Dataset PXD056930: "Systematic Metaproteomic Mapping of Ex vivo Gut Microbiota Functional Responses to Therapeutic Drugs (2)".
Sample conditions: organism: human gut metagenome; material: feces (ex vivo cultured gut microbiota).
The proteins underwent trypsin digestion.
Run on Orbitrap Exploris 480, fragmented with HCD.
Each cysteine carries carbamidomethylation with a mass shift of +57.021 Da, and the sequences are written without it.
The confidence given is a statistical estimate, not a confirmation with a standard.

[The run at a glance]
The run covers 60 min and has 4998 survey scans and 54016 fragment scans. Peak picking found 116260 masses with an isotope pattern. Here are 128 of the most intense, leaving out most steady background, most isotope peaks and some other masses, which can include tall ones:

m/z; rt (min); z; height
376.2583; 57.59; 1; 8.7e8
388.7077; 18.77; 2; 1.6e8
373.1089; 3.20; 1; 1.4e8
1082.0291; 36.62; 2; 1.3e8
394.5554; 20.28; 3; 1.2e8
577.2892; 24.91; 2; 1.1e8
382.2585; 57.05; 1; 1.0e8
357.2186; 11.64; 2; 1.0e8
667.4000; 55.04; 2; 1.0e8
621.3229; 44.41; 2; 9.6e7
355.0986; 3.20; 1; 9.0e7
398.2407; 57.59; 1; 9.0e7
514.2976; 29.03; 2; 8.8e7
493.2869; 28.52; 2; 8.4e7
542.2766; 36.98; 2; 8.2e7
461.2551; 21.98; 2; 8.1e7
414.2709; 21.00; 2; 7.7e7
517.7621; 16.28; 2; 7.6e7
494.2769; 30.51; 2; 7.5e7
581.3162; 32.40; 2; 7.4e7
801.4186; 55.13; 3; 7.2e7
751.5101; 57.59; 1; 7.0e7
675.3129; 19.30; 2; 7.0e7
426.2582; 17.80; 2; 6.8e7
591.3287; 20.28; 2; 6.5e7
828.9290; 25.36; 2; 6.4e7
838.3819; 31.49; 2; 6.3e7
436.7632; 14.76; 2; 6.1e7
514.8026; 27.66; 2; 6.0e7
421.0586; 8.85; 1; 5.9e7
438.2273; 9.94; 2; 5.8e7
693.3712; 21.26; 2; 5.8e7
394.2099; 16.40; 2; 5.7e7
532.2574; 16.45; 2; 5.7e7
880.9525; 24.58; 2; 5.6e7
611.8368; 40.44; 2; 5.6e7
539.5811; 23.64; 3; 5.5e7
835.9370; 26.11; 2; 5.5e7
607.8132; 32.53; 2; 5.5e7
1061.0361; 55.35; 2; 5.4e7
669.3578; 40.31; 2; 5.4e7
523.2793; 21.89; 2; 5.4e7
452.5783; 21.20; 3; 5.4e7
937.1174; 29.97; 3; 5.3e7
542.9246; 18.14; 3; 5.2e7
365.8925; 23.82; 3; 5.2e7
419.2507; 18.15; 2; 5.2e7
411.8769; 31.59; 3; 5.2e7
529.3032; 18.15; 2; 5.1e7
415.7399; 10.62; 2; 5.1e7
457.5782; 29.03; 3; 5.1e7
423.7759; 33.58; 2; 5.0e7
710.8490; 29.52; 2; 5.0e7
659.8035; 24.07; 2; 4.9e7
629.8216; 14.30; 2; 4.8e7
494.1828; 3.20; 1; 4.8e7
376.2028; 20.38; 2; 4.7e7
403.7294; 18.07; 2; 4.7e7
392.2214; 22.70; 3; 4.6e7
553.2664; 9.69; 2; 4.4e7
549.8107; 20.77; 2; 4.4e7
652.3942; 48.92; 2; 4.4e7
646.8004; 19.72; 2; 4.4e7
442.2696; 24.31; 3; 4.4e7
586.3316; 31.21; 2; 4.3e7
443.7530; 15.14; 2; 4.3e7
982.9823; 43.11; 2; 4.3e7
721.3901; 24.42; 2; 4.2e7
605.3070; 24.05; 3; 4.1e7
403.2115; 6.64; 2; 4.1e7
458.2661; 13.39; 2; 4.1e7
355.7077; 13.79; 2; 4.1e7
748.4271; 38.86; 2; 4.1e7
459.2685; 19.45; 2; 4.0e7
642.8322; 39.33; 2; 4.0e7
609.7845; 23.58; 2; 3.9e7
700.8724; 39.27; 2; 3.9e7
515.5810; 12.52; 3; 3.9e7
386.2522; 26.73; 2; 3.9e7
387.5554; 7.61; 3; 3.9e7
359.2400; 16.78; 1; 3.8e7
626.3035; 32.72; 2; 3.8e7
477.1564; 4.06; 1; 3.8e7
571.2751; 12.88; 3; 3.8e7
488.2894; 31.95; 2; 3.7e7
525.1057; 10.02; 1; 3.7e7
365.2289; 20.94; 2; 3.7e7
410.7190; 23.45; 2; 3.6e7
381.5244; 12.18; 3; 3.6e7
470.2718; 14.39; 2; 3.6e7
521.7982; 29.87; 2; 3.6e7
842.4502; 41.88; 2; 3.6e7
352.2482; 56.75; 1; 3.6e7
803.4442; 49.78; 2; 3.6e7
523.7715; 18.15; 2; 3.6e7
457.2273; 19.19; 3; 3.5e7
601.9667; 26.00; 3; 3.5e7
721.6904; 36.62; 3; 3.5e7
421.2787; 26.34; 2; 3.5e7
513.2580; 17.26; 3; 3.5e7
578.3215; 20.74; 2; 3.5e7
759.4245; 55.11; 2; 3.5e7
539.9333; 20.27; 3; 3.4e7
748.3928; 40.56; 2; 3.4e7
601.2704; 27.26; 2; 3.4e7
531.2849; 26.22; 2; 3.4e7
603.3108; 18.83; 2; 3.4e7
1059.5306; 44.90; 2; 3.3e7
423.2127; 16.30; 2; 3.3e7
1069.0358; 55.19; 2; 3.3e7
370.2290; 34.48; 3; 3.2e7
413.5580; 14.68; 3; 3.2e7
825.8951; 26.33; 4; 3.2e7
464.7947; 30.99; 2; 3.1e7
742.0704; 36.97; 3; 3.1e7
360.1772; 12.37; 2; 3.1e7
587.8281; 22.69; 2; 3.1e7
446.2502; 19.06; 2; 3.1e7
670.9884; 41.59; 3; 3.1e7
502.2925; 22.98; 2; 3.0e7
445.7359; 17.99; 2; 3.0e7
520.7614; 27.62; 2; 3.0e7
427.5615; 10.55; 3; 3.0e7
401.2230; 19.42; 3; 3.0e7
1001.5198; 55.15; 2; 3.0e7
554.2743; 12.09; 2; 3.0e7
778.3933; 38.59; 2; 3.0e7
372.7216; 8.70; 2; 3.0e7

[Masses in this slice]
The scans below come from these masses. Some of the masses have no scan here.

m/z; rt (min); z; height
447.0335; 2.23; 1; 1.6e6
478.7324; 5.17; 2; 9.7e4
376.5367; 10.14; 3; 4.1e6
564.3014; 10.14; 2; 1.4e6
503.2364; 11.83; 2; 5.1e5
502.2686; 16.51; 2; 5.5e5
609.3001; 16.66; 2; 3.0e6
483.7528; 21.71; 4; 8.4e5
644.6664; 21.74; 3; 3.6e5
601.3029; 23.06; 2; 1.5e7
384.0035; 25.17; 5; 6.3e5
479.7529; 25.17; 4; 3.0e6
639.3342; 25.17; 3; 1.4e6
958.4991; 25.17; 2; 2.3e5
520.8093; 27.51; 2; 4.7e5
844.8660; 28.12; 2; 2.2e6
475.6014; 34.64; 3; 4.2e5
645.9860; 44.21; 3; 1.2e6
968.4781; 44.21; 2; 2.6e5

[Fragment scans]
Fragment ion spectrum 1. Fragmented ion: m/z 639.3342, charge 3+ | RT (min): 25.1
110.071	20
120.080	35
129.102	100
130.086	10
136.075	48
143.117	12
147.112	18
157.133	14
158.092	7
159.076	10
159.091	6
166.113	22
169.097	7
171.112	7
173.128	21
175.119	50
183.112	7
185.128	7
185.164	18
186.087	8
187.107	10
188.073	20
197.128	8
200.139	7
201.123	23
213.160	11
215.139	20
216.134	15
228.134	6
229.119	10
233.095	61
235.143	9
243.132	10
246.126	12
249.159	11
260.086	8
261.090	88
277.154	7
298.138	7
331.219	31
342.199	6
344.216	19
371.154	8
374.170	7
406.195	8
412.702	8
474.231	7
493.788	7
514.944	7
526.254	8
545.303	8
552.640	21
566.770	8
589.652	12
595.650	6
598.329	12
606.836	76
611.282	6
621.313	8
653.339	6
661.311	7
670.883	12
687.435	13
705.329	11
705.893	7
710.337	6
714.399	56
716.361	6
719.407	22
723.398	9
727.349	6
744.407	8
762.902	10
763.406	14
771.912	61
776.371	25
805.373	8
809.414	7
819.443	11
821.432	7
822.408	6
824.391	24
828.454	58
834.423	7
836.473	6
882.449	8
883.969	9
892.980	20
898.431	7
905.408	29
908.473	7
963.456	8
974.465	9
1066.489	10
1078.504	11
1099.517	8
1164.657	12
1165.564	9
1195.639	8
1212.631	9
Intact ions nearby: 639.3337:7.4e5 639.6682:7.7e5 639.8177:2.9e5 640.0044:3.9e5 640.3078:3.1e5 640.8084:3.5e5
Fragment matches: 175.119 is y1 | 331.219 is y2 | 166.113 is y2++ | 344.216 is y5++ | 493.788 is y8++ | 606.836 is y10++ | 670.883 is y11++ | 714.399 is y12++ | 771.912 is y13++ | 514.944 is y13+++ | 828.454 is y14++ | 552.640 is y14+++ | 892.980 is y15++ | 595.650 is y15+++ | 261.090 is b2 | 374.170 is b3 | 158.092 is y1-NH3 | 1195.639 is y10-NH3 | 598.329 is y10-NH3++ | 705.893 is y12-NH3++ | 762.902 is y13-H2O++ | 763.406 is y13-NH3++ | 819.443 is y14-H2O++ | 883.969 is y15-H2O++ | 233.095 is a2 | 157.133 is int(AL-CO) | 185.128 is int(AL) | 201.123 is int(ID-CO) | 215.139 is int(EI-CO) | 216.134 is int(SK) | 229.119 is int(ID) | 243.132 is int(EI) | 298.138 is int(PEA)
Putative IDs:
#1 MEIDSKPEALDKLDRR: 0.99

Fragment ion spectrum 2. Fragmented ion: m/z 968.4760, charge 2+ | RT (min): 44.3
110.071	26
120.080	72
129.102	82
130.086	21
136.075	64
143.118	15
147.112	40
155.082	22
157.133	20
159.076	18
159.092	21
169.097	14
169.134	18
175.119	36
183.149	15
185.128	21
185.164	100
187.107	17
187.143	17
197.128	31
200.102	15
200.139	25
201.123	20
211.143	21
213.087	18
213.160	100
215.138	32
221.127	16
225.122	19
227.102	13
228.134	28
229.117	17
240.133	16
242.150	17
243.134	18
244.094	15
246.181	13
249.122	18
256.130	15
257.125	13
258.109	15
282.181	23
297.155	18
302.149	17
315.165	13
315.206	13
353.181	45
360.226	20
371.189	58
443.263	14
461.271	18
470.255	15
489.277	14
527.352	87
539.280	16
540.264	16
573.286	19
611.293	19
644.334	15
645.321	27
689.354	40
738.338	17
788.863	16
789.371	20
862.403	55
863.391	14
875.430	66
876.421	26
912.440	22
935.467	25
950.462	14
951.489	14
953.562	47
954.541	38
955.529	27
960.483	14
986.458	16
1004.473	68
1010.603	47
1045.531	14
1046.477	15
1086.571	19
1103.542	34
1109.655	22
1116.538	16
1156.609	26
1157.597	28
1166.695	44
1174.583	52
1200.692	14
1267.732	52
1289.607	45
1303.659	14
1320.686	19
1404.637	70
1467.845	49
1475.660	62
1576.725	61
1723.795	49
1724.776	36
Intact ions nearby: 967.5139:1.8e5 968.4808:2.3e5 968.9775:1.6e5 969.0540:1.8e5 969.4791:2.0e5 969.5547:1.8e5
Fragment matches: 147.112 is y1 | 489.277 is y4 | 689.354 is y6 | 875.430 is y7 | 1004.473 is y8 | 1103.542 is y9 | 1174.583 is y10 | 1289.607 is y11 | 1404.637 is y12 | 1475.660 is y13 | 738.338 is y13++ | 1576.725 is y14 | 788.863 is y14++ | 1723.795 is y15 | 862.403 is y15++ | 213.160 is b2 | 360.226 is b3 | 461.271 is b4 | 129.102 is y1-H2O | 130.086 is y1-NH3 | 315.165 is y3-H2O | 986.458 is y8-H2O | 443.263 is b4-H2O | 185.164 is a2 | 120.080 is imm F | 159.092 is imm W | 789.371 is y14++ isotope
Putative IDs:
#1 IVFTADDAVEWAERGEK: 0.99

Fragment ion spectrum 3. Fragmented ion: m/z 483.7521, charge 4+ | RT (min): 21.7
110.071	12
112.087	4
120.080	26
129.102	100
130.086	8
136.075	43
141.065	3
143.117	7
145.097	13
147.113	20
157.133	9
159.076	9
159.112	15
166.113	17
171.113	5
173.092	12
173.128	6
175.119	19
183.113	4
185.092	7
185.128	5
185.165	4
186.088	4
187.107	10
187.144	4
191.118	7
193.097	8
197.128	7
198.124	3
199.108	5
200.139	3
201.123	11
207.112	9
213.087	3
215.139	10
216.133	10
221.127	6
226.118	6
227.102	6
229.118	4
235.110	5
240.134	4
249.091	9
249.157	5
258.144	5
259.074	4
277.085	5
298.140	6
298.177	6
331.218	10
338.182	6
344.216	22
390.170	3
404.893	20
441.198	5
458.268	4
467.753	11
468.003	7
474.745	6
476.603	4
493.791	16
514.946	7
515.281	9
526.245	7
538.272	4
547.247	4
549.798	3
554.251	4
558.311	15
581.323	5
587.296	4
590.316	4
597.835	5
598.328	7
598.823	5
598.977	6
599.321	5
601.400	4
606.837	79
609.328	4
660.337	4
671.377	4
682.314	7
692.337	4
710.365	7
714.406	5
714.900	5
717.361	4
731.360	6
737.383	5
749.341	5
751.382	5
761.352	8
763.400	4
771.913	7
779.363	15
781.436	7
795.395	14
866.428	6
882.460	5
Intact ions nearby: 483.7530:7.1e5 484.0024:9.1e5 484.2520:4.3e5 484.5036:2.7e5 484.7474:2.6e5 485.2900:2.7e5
Compared with scan 1, the neutral mass is about 16.00 Da heavier. Recurring here: scan 1's y2, y2++, y5++, y8++, y10++, y12++, y13++ and y13+++. Moved by the same mass: that scan's b2 to 277.085, b3 to 390.170.
Fragment matches: 175.119 is y1 | 331.218 is y2 | 166.113 is y2++ | 344.216 is y5++ | 458.268 is y7++ | 493.791 is y8++ | 558.311 is y9++ | 606.837 is y10++ | 404.893 is y10+++ | 714.406 is y12++ | 476.603 is y12+++ | 771.913 is y13++ | 514.946 is y13+++ | 277.085 is b2 | 390.170 is b3 | 549.798 is y9-NH3++ | 597.835 is y10-H2O++ | 598.328 is y10-NH3++ | 763.400 is y13-NH3++ | 213.087 is b2-CH4SO | 259.074 is b2-H2O | 441.198 is b4-CH4SO | 249.091 is a2 | 467.753 is parent-CH4SO++++ | 298.140 is int(PEA) | 112.087 is imm R-NH3 | 468.003 is parent-CH4SO++++ isotope | 515.281 is y13+++ isotope
Putative IDs:
#1 M(ox)EIDSKPEALDKLDRR: 0.99

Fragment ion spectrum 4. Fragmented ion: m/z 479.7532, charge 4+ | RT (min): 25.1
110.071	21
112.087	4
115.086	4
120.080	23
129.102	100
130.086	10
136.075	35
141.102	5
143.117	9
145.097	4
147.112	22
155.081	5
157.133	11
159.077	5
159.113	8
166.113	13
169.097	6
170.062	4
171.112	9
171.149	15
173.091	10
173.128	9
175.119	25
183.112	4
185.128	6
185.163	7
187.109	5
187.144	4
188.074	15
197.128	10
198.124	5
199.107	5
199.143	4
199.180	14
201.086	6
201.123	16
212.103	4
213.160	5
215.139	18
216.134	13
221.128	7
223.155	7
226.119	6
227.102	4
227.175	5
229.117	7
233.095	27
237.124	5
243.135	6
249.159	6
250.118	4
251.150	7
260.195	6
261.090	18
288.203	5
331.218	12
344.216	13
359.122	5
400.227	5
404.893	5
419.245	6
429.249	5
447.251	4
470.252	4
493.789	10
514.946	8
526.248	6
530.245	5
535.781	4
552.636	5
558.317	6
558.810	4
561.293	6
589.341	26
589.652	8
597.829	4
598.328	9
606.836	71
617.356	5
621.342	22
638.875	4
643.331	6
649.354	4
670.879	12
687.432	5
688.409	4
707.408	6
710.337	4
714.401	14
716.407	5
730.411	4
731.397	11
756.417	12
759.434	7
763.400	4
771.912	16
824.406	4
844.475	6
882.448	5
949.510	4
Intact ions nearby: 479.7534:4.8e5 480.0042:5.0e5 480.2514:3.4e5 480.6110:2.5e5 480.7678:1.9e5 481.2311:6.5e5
The same neutral mass as scan 1, in a different charge state and at about the same time. Shared peaks include scan 1's y5++, y8++, y10++, y11++, y12++, y13++, y13+++ and y14+++.
Fragment matches: 175.119 is y1 | 331.218 is y2 | 166.113 is y2++ | 344.216 is y5++ | 493.789 is y8++ | 558.317 is y9++ | 606.836 is y10++ | 404.893 is y10+++ | 670.879 is y11++ | 714.401 is y12++ | 771.912 is y13++ | 514.946 is y13+++ | 552.636 is y14+++ | 261.090 is b2 | 597.829 is y10-H2O++ | 598.328 is y10-NH3++ | 763.400 is y13-NH3++ | 233.095 is a2 | 526.248 is int(PEALD) | 112.087 is imm R-NH3
Putative IDs:
#1 MEIDSKPEALDKLDRR: 0.99

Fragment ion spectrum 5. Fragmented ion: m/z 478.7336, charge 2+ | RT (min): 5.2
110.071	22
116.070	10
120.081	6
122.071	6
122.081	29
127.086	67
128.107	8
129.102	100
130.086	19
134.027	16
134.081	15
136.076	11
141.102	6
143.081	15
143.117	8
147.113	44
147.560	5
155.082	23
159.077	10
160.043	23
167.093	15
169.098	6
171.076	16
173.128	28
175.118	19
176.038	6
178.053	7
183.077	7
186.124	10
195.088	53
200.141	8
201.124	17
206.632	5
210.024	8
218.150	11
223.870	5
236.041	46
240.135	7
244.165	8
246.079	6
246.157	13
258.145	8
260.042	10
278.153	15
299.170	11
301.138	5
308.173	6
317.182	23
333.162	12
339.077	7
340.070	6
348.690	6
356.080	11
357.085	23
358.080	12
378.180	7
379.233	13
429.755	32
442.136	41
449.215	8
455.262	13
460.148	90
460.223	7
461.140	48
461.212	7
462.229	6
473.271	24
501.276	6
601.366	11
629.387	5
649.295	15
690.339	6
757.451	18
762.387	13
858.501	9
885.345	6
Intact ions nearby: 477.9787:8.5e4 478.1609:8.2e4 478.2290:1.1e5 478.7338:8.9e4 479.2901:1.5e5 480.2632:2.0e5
Fragment matches: 147.113 is y1 | 218.150 is y2 | 378.180 is y3 | 449.215 is y4 | 649.295 is y6 | 762.387 is y7 | 195.088 is b2 | 308.173 is b3 | 129.102 is y1-H2O | 130.086 is y1-NH3 | 200.141 is y2-H2O | 201.124 is y2-NH3 | 167.093 is a2 | 110.071 is imm H
Putative IDs:
#1 GHIAEACAK: 0.99

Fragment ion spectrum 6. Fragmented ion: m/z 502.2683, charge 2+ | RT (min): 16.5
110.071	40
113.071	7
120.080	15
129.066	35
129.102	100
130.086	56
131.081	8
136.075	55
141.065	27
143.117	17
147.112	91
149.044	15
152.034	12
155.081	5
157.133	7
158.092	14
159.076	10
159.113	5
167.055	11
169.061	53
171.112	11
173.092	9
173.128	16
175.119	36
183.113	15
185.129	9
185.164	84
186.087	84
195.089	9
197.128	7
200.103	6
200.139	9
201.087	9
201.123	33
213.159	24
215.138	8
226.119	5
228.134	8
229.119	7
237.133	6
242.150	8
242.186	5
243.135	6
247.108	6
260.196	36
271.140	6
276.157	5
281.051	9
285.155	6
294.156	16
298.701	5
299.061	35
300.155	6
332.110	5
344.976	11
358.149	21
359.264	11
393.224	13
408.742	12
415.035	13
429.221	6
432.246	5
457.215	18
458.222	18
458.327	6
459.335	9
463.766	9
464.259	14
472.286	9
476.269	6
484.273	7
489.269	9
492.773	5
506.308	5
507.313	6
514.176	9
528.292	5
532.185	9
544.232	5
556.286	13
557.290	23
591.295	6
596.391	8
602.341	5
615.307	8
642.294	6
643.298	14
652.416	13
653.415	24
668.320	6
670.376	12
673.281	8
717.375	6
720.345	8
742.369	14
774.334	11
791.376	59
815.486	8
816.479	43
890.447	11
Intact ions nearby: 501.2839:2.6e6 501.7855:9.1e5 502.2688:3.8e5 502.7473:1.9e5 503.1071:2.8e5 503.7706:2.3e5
Fragment matches: 147.112 is y1 | 260.196 is y2 | 476.269 is y4 | 591.295 is y5 | 720.345 is y6 | 791.376 is y7 | 890.447 is y8 | 213.159 is b2 | 643.298 is b6 | 129.102 is y1-H2O | 130.086 is y1-NH3 | 242.186 is y2-H2O | 185.164 is a2 | 300.155 is int(VAE) | 332.110 is int(DDT)
Putative IDs:
#1 LVAEDDTIK: 0.99

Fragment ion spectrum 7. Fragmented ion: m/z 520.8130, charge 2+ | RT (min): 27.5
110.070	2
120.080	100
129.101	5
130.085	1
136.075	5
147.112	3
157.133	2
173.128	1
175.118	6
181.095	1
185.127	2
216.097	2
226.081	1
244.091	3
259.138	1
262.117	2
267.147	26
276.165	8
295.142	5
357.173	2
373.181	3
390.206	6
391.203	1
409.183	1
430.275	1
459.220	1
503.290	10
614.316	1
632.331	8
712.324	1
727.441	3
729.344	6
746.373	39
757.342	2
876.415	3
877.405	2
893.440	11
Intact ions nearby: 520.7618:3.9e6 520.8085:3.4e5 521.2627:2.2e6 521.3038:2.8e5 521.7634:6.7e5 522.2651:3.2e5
Fragment matches: 175.118 is y1 | 430.275 is y4 | 727.441 is y7 | 185.127 is b2 | 157.133 is a2
Putative IDs:
#1 LAEPTVAALR: 0.90

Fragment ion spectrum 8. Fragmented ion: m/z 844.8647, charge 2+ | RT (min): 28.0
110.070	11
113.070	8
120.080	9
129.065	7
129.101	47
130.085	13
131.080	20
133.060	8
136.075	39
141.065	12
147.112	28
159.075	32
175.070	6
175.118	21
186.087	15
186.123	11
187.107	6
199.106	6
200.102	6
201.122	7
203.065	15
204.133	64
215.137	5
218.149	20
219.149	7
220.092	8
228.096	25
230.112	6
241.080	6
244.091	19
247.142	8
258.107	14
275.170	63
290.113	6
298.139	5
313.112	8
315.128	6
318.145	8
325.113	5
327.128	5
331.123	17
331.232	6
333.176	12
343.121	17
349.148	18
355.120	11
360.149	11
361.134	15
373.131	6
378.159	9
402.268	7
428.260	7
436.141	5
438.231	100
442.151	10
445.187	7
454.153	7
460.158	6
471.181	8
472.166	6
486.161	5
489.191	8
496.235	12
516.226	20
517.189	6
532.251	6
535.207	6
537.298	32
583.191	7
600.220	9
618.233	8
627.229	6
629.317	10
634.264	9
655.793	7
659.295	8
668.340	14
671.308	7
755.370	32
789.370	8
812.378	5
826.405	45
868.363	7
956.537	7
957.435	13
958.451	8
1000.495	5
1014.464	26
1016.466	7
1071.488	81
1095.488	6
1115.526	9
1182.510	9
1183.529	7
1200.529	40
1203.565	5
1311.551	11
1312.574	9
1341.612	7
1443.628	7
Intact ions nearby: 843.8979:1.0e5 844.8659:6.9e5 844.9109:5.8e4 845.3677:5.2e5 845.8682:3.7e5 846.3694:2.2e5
Fragment matches: 147.112 is y1 | 204.133 is y2 | 275.170 is y3 | 438.231 is y4 | 537.298 is y5 | 668.340 is y6 | 755.370 is y7 | 826.405 is y8 | 1014.464 is y10 | 1071.488 is y11 | 1200.529 is y12 | 159.075 is b2 | 361.134 is b4 | 489.191 is b5 | 618.233 is b6 | 129.101 is y1-H2O | 130.085 is y1-NH3 | 186.123 is y2-H2O | 187.107 is y2-NH3 | 1182.510 is y12-H2O | 1311.551 is y13-NH3 | 655.793 is y13-H2O++ | 141.065 is b2-H2O | 228.096 is b3-H2O | 343.121 is b4-H2O | 471.181 is b5-H2O | 472.166 is b5-NH3 | 600.220 is b6-H2O | 131.080 is a2 | 129.065 is int(AG) | 175.070 is int(SD-CO) | 203.065 is int(SD) | 230.112 is int(QE-CO) | 244.091 is int(DQ) | 258.107 is int(QE) | 290.113 is int(MAS) | 313.112 is int(SDQ-H2O) | 315.128 is int(QEG) | 318.145 is int(SMV) | 331.123 is int(SDQ) | 355.120 is int(DQE-H2O) | 373.131 is int(DQE) | 136.075 is imm Y
Putative IDs:
#1 GTSDQEGGMASMVYAGK: 0.99

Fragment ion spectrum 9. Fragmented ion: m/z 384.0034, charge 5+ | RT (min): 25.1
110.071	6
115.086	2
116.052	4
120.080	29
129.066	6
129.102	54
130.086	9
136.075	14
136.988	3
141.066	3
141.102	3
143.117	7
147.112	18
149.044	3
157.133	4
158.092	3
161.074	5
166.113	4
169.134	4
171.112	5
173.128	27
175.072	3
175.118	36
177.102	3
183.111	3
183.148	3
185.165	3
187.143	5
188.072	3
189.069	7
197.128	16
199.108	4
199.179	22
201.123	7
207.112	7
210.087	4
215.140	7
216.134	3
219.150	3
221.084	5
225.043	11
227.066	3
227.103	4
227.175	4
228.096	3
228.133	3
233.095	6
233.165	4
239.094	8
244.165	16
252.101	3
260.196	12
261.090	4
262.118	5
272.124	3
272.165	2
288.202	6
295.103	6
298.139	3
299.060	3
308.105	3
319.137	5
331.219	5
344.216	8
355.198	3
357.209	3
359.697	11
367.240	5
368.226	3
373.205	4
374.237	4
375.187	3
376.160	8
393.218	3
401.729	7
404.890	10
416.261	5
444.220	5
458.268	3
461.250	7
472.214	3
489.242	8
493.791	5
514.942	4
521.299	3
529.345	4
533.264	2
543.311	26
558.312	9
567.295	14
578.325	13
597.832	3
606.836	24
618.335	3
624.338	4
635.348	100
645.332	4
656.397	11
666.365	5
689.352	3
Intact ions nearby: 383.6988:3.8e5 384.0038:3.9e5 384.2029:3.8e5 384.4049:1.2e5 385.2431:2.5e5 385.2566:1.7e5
The same neutral mass as scan 1, in a different charge state and at about the same time. The peaks in common include scan 1's b2, y1, y2, y2++, y5++, y8++, y10++ and y13+++.
Fragment matches: 175.118 is y1 | 331.219 is y2 | 166.113 is y2++ | 344.216 is y5++ | 401.729 is y6++ | 458.268 is y7++ | 493.791 is y8++ | 558.312 is y9++ | 606.836 is y10++ | 404.890 is y10+++ | 514.942 is y13+++ | 261.090 is b2 | 158.092 is y1-NH3 | 393.218 is y6-NH3++ | 597.832 is y10-H2O++ | 233.095 is a2
Putative IDs:
#1 MEIDSKPEALDKLDRR: 0.99

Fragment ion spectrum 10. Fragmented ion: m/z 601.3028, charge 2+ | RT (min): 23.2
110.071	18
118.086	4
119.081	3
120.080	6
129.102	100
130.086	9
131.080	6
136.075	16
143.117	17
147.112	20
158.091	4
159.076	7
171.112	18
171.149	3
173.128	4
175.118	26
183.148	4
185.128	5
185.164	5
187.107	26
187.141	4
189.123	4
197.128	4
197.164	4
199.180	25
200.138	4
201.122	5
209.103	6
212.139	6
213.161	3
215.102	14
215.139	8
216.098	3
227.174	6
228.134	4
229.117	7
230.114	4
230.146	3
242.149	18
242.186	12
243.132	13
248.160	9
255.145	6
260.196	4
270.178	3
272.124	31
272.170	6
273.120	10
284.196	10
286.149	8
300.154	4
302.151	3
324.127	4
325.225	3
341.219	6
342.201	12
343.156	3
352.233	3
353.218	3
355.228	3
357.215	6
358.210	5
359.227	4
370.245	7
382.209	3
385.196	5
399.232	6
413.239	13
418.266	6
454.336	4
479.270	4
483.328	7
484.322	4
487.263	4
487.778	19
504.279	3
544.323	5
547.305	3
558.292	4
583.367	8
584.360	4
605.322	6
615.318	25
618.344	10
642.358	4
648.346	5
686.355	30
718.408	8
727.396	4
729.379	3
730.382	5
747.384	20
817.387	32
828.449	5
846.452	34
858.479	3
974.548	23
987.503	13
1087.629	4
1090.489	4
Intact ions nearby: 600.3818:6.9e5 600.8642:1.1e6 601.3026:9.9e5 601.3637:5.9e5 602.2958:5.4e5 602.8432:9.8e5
Fragment matches: 175.118 is y1 | 272.170 is y2 | 487.263 is y4 | 558.292 is y5 | 615.318 is y6 | 686.355 is y7 | 817.387 is y8 | 987.503 is y10 | 215.102 is b2 | 272.124 is b3 | 158.091 is y1-NH3 | 255.145 is y2-NH3 | 187.107 is a2 | 270.178 is int(VGL) | 302.151 is int(GLM)
Putative IDs:
#1 DVGLMAGASQPR: 0.99
Another precursor seems to contribute: SAGGIVLTGSAAAK, charge 2, m/z 601.84; its peaks: 147.112 is y1 | 159.076 is b2 | 216.098 is b3 | 273.120 is b4 | 504.279 is y6 | 605.322 is y7 | 718.408 is y8

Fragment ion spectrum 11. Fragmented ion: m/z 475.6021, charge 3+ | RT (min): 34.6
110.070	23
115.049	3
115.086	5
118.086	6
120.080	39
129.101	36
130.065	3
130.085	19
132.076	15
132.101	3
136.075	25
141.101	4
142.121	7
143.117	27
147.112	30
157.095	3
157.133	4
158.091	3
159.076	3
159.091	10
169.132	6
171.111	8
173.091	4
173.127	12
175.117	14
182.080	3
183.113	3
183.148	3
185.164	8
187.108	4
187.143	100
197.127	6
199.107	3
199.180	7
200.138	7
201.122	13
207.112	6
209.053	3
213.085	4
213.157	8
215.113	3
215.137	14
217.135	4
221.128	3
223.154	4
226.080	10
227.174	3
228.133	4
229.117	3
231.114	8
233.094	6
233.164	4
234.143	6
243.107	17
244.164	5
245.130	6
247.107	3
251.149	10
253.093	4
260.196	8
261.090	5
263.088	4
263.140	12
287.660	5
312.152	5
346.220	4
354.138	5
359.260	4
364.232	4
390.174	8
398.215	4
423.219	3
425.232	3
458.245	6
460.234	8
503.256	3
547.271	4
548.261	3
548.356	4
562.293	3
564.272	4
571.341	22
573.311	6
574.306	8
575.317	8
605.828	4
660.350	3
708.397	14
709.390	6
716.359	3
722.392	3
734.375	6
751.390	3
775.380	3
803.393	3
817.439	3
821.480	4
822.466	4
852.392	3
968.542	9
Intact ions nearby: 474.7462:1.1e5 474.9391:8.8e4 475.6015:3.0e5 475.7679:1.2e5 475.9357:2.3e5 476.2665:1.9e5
Fragment matches: 147.112 is y1 | 260.196 is y2 | 359.260 is y3 | 571.341 is y5 | 708.397 is y6 | 821.480 is y7 | 968.542 is y8 | 605.828 is y10++ | 215.137 is b2 | 129.101 is y1-H2O | 130.085 is y1-NH3 | 197.127 is b2-H2O | 312.152 is b3-NH3 | 187.143 is a2 | 390.174 is int(NQF) | 398.215 is int(FIH) | 425.232 is int(PDVL) | 503.256 is int(INQF) | 110.070 is imm H | 120.080 is imm F
Putative IDs:
#1 TINQFIHPDVLK: 0.98

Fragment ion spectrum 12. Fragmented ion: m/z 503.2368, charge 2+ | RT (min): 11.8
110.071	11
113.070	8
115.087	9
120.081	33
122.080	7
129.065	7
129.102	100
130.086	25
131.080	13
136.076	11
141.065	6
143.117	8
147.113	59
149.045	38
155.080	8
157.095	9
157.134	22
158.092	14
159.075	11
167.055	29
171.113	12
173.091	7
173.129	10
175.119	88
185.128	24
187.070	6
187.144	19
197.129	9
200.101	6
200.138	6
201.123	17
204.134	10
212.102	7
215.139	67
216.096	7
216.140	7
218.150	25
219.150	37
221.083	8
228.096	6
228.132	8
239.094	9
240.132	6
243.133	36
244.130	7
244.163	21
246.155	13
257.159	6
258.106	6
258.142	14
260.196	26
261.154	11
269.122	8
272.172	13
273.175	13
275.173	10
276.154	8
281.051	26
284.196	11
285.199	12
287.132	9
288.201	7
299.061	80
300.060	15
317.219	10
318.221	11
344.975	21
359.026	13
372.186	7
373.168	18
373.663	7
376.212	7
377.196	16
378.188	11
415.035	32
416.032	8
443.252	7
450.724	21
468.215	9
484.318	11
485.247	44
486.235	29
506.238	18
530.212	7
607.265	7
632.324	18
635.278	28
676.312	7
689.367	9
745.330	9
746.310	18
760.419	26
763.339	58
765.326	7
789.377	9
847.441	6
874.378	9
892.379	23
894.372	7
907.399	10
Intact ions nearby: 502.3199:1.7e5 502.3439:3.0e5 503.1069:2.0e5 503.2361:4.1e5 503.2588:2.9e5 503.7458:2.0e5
Fragment matches: 175.119 is y1 | 246.155 is y2 | 377.196 is y3 | 506.238 is y4 | 635.278 is y5 | 763.339 is y6 | 892.379 is y7 | 243.133 is b2 | 158.092 is y1-NH3 | 745.330 is y6-H2O | 746.310 is y6-NH3 | 373.168 is y6-H2O++ | 373.663 is y6-NH3++ | 874.378 is y7-H2O | 215.139 is a2
Putative IDs:
#1 LEQEEMAR: 0.99

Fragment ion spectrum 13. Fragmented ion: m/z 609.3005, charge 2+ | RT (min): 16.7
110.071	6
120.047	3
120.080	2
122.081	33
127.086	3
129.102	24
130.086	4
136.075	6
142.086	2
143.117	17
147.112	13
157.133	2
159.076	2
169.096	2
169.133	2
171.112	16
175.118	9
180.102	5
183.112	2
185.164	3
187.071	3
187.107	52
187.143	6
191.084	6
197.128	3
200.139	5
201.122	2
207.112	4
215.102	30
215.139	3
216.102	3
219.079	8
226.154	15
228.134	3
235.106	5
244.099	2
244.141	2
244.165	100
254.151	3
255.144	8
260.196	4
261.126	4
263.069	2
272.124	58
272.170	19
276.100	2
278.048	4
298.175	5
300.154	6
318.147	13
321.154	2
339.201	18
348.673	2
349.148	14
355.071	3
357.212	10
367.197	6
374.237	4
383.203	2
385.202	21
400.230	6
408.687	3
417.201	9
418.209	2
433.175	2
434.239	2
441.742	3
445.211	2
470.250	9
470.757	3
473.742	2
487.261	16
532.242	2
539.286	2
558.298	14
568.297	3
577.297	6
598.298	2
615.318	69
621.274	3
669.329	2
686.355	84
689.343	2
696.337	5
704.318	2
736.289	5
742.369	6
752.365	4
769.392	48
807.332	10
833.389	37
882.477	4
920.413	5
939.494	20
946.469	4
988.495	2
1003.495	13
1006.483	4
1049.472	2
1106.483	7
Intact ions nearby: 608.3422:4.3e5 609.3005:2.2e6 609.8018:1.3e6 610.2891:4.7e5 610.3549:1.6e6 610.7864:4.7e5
Relative to scan 10, this peptide measures about 16.00 Da heavier. Recurring here: scan 10's b2, b3, y1, y2, y4, y5, y6 and y7. Moved by the same mass: scan 10's y8 to 833.389, y10 to 1003.495.
Fragment matches: 175.118 is y1 | 272.170 is y2 | 400.230 is y3 | 487.261 is y4 | 558.298 is y5 | 615.318 is y6 | 686.355 is y7 | 833.389 is y8 | 417.201 is y8++ | 946.469 is y9 | 473.742 is y9++ | 1003.495 is y10 | 215.102 is b2 | 272.124 is b3 | 532.242 is b5 | 255.144 is y2-NH3 | 383.203 is y3-NH3 | 598.298 is y6-NH3 | 669.329 is y7-NH3 | 769.392 is y8-CH4SO | 385.202 is y8-CH4SO++ | 408.687 is y8-NH3++ | 882.477 is y9-CH4SO | 441.742 is y9-CH4SO++ | 939.494 is y10-CH4SO | 367.197 is b4-H2O | 187.107 is a2 | 577.297 is parent-CH4SO++ | 159.076 is int(AS) | 191.084 is int(M(ox)A-CO) | 219.079 is int(M(ox)A) | 261.126 is int(LM(ox)) | 276.100 is int(M(ox)AG) | 318.147 is int(GLM(ox))
Putative IDs:
#1 DVGLM(ox)AGASQPR: 0.99
Another precursor seems to contribute: LGELADSEEEK, charge 2, m/z 610.29; its peaks: 147.112 is y1 | 171.112 is b2 | 300.154 is b3 | 621.274 is y5 | 807.332 is y7 | 920.413 is y8 | 1106.483 is y10

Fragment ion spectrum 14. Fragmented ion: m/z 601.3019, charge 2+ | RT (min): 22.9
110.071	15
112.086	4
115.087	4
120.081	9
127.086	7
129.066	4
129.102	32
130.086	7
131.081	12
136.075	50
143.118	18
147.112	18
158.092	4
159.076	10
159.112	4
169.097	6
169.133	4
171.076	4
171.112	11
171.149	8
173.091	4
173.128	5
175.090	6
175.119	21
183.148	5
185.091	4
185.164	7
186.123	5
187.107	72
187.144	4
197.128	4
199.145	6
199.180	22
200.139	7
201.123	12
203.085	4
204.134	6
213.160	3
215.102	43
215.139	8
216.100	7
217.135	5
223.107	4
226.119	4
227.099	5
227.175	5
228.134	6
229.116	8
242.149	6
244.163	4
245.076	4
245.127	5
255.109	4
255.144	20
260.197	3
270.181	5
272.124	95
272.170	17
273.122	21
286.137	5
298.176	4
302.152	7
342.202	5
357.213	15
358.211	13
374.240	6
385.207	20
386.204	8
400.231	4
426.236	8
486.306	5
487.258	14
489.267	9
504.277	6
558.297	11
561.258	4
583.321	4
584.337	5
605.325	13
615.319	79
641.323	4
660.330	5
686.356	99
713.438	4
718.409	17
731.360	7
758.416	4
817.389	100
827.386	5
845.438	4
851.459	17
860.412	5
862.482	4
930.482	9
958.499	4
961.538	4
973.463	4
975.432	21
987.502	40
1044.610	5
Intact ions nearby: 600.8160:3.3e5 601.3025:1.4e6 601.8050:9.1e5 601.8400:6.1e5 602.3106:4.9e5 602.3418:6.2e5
The same precursor as scan 10 and at about the same time. The peaks in common include scan 10's y1, y2, y4, y5, y6, y7, y8 and y10.
Fragment matches: 175.119 is y1 | 272.170 is y2 | 400.231 is y3 | 487.258 is y4 | 558.297 is y5 | 615.319 is y6 | 686.356 is y7 | 817.389 is y8 | 930.482 is y9 | 987.502 is y10 | 215.102 is b2 | 272.124 is b3 | 385.207 is b4 | 158.092 is y1-NH3 | 255.144 is y2-NH3 | 187.107 is a2 | 357.213 is a4 | 129.066 is int(AG) | 143.118 is int(GL-CO) | 171.112 is int(GL) | 175.090 is int(MA-CO) | 203.085 is int(MA) | 226.119 is int(QP) | 270.181 is int(VGL) | 302.152 is int(GLM) | 112.086 is imm R-NH3
Putative IDs:
#1 DVGLMAGASQPR: 0.99
Another precursor seems to contribute: SAGGIVLTGSAAAK, charge 2, m/z 601.84; its peaks: 147.112 is y1 | 159.076 is b2 | 386.204 is b5 | 504.277 is y6 | 605.325 is y7 | 718.409 is y8

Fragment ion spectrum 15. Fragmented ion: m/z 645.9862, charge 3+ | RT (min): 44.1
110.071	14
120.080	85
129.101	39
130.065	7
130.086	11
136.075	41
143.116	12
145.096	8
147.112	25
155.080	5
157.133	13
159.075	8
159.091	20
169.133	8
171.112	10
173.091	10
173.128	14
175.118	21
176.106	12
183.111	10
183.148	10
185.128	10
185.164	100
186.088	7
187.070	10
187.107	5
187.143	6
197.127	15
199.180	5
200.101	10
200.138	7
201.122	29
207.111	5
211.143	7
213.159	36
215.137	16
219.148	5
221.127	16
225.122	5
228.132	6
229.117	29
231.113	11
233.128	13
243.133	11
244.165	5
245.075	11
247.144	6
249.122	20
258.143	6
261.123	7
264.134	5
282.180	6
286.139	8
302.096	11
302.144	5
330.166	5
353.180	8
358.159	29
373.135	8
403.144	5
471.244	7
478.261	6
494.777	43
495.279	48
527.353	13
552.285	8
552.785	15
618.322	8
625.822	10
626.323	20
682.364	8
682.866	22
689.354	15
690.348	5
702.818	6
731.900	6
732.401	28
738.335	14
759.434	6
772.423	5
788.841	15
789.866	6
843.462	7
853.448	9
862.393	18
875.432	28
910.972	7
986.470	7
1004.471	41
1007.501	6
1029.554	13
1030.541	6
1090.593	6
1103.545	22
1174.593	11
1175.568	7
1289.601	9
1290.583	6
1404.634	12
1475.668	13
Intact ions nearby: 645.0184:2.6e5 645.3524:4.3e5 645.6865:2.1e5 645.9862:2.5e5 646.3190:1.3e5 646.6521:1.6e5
The same neutral mass as scan 2, at another charge and at about the same time. The peaks in common include that scan's y8, y9, y10, y11, y12, y13, y13++ and y15++.
Fragment matches: 147.112 is y1 | 618.322 is y5 | 689.354 is y6 | 875.432 is y7 | 1004.471 is y8 | 1103.545 is y9 | 1174.593 is y10 | 1289.601 is y11 | 1404.634 is y12 | 702.818 is y12++ | 1475.668 is y13 | 738.335 is y13++ | 862.393 is y15++ | 213.159 is b2 | 129.101 is y1-H2O | 130.086 is y1-NH3 | 258.143 is y2-H2O | 986.470 is y8-H2O | 185.164 is a2 | 286.139 is int(DAV) | 302.096 is int(ADD) | 373.135 is int(ADDA) | 403.144 is int(TADD) | 120.080 is imm F | 159.091 is imm W
Putative IDs:
#1 IVFTADDAVEWAERGEK: 0.99

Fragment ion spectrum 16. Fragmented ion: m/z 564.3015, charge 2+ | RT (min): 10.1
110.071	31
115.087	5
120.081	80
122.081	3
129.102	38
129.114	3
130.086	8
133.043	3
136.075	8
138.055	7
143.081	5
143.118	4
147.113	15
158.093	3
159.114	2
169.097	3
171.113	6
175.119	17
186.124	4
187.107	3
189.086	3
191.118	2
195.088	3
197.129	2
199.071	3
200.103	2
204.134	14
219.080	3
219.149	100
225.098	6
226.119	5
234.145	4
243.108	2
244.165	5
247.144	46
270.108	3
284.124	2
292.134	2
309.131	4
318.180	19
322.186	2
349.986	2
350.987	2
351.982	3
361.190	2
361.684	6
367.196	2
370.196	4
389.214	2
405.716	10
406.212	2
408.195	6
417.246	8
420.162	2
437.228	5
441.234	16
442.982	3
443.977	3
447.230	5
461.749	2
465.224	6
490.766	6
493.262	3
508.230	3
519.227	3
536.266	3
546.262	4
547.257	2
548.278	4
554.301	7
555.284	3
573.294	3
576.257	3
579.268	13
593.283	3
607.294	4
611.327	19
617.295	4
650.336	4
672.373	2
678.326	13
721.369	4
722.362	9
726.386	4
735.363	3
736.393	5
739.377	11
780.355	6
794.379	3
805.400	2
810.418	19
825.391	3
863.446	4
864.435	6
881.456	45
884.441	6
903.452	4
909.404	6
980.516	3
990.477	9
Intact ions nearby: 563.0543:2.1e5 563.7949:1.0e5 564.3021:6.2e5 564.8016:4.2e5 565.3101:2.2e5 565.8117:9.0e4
Fragment matches: 147.113 is y1 | 204.134 is y2 | 417.246 is y4 | 554.301 is y5 | 611.327 is y6 | 739.377 is y7 | 370.196 is y7++ | 810.418 is y8 | 405.716 is y8++ | 881.456 is y9 | 441.234 is y9++ | 980.516 is y10 | 490.766 is y10++ | 247.144 is b2 | 318.180 is b3 | 389.214 is b4 | 825.391 is b8 | 129.102 is y1-H2O | 130.086 is y1-NH3 | 186.124 is y2-H2O | 187.107 is y2-NH3 | 722.362 is y7-NH3 | 361.684 is y7-NH3++ | 864.435 is y9-NH3 | 219.149 is a2 | 115.087 is int(AA-CO) | 143.081 is int(AA) | 143.118 is int(VA-CO) | 171.113 is int(VA) | 195.088 is int(GH) | 200.103 is int(AQ) | 309.131 is int(GHN) | 408.195 is int(GHNV) | 110.071 is imm H | 120.081 is imm F
Putative IDs:
#1 FVAAQGHNVGK: 0.99

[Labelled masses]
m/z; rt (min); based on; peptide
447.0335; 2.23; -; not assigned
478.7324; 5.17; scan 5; GHIAEACAK
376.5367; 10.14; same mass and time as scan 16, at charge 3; FVAAQGHNVGK
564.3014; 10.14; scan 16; FVAAQGHNVGK
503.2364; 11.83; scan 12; LEQEEMAR
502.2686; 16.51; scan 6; LVAEDDTIK
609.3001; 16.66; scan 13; DVGLM(ox)AGASQPR
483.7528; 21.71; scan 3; M(ox)EIDSKPEALDKLDRR
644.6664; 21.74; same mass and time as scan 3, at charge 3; M(ox)EIDSKPEALDKLDRR
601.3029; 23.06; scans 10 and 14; DVGLMAGASQPR
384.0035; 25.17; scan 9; MEIDSKPEALDKLDRR
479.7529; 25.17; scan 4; MEIDSKPEALDKLDRR
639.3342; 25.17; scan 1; MEIDSKPEALDKLDRR
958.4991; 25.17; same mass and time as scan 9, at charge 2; MEIDSKPEALDKLDRR
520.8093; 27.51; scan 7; LAEPTVAALR
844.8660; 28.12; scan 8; GTSDQEGGMASMVYAGK
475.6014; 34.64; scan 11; TINQFIHPDVLK
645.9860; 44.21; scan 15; IVFTADDAVEWAERGEK
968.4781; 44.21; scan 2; IVFTADDAVEWAERGEK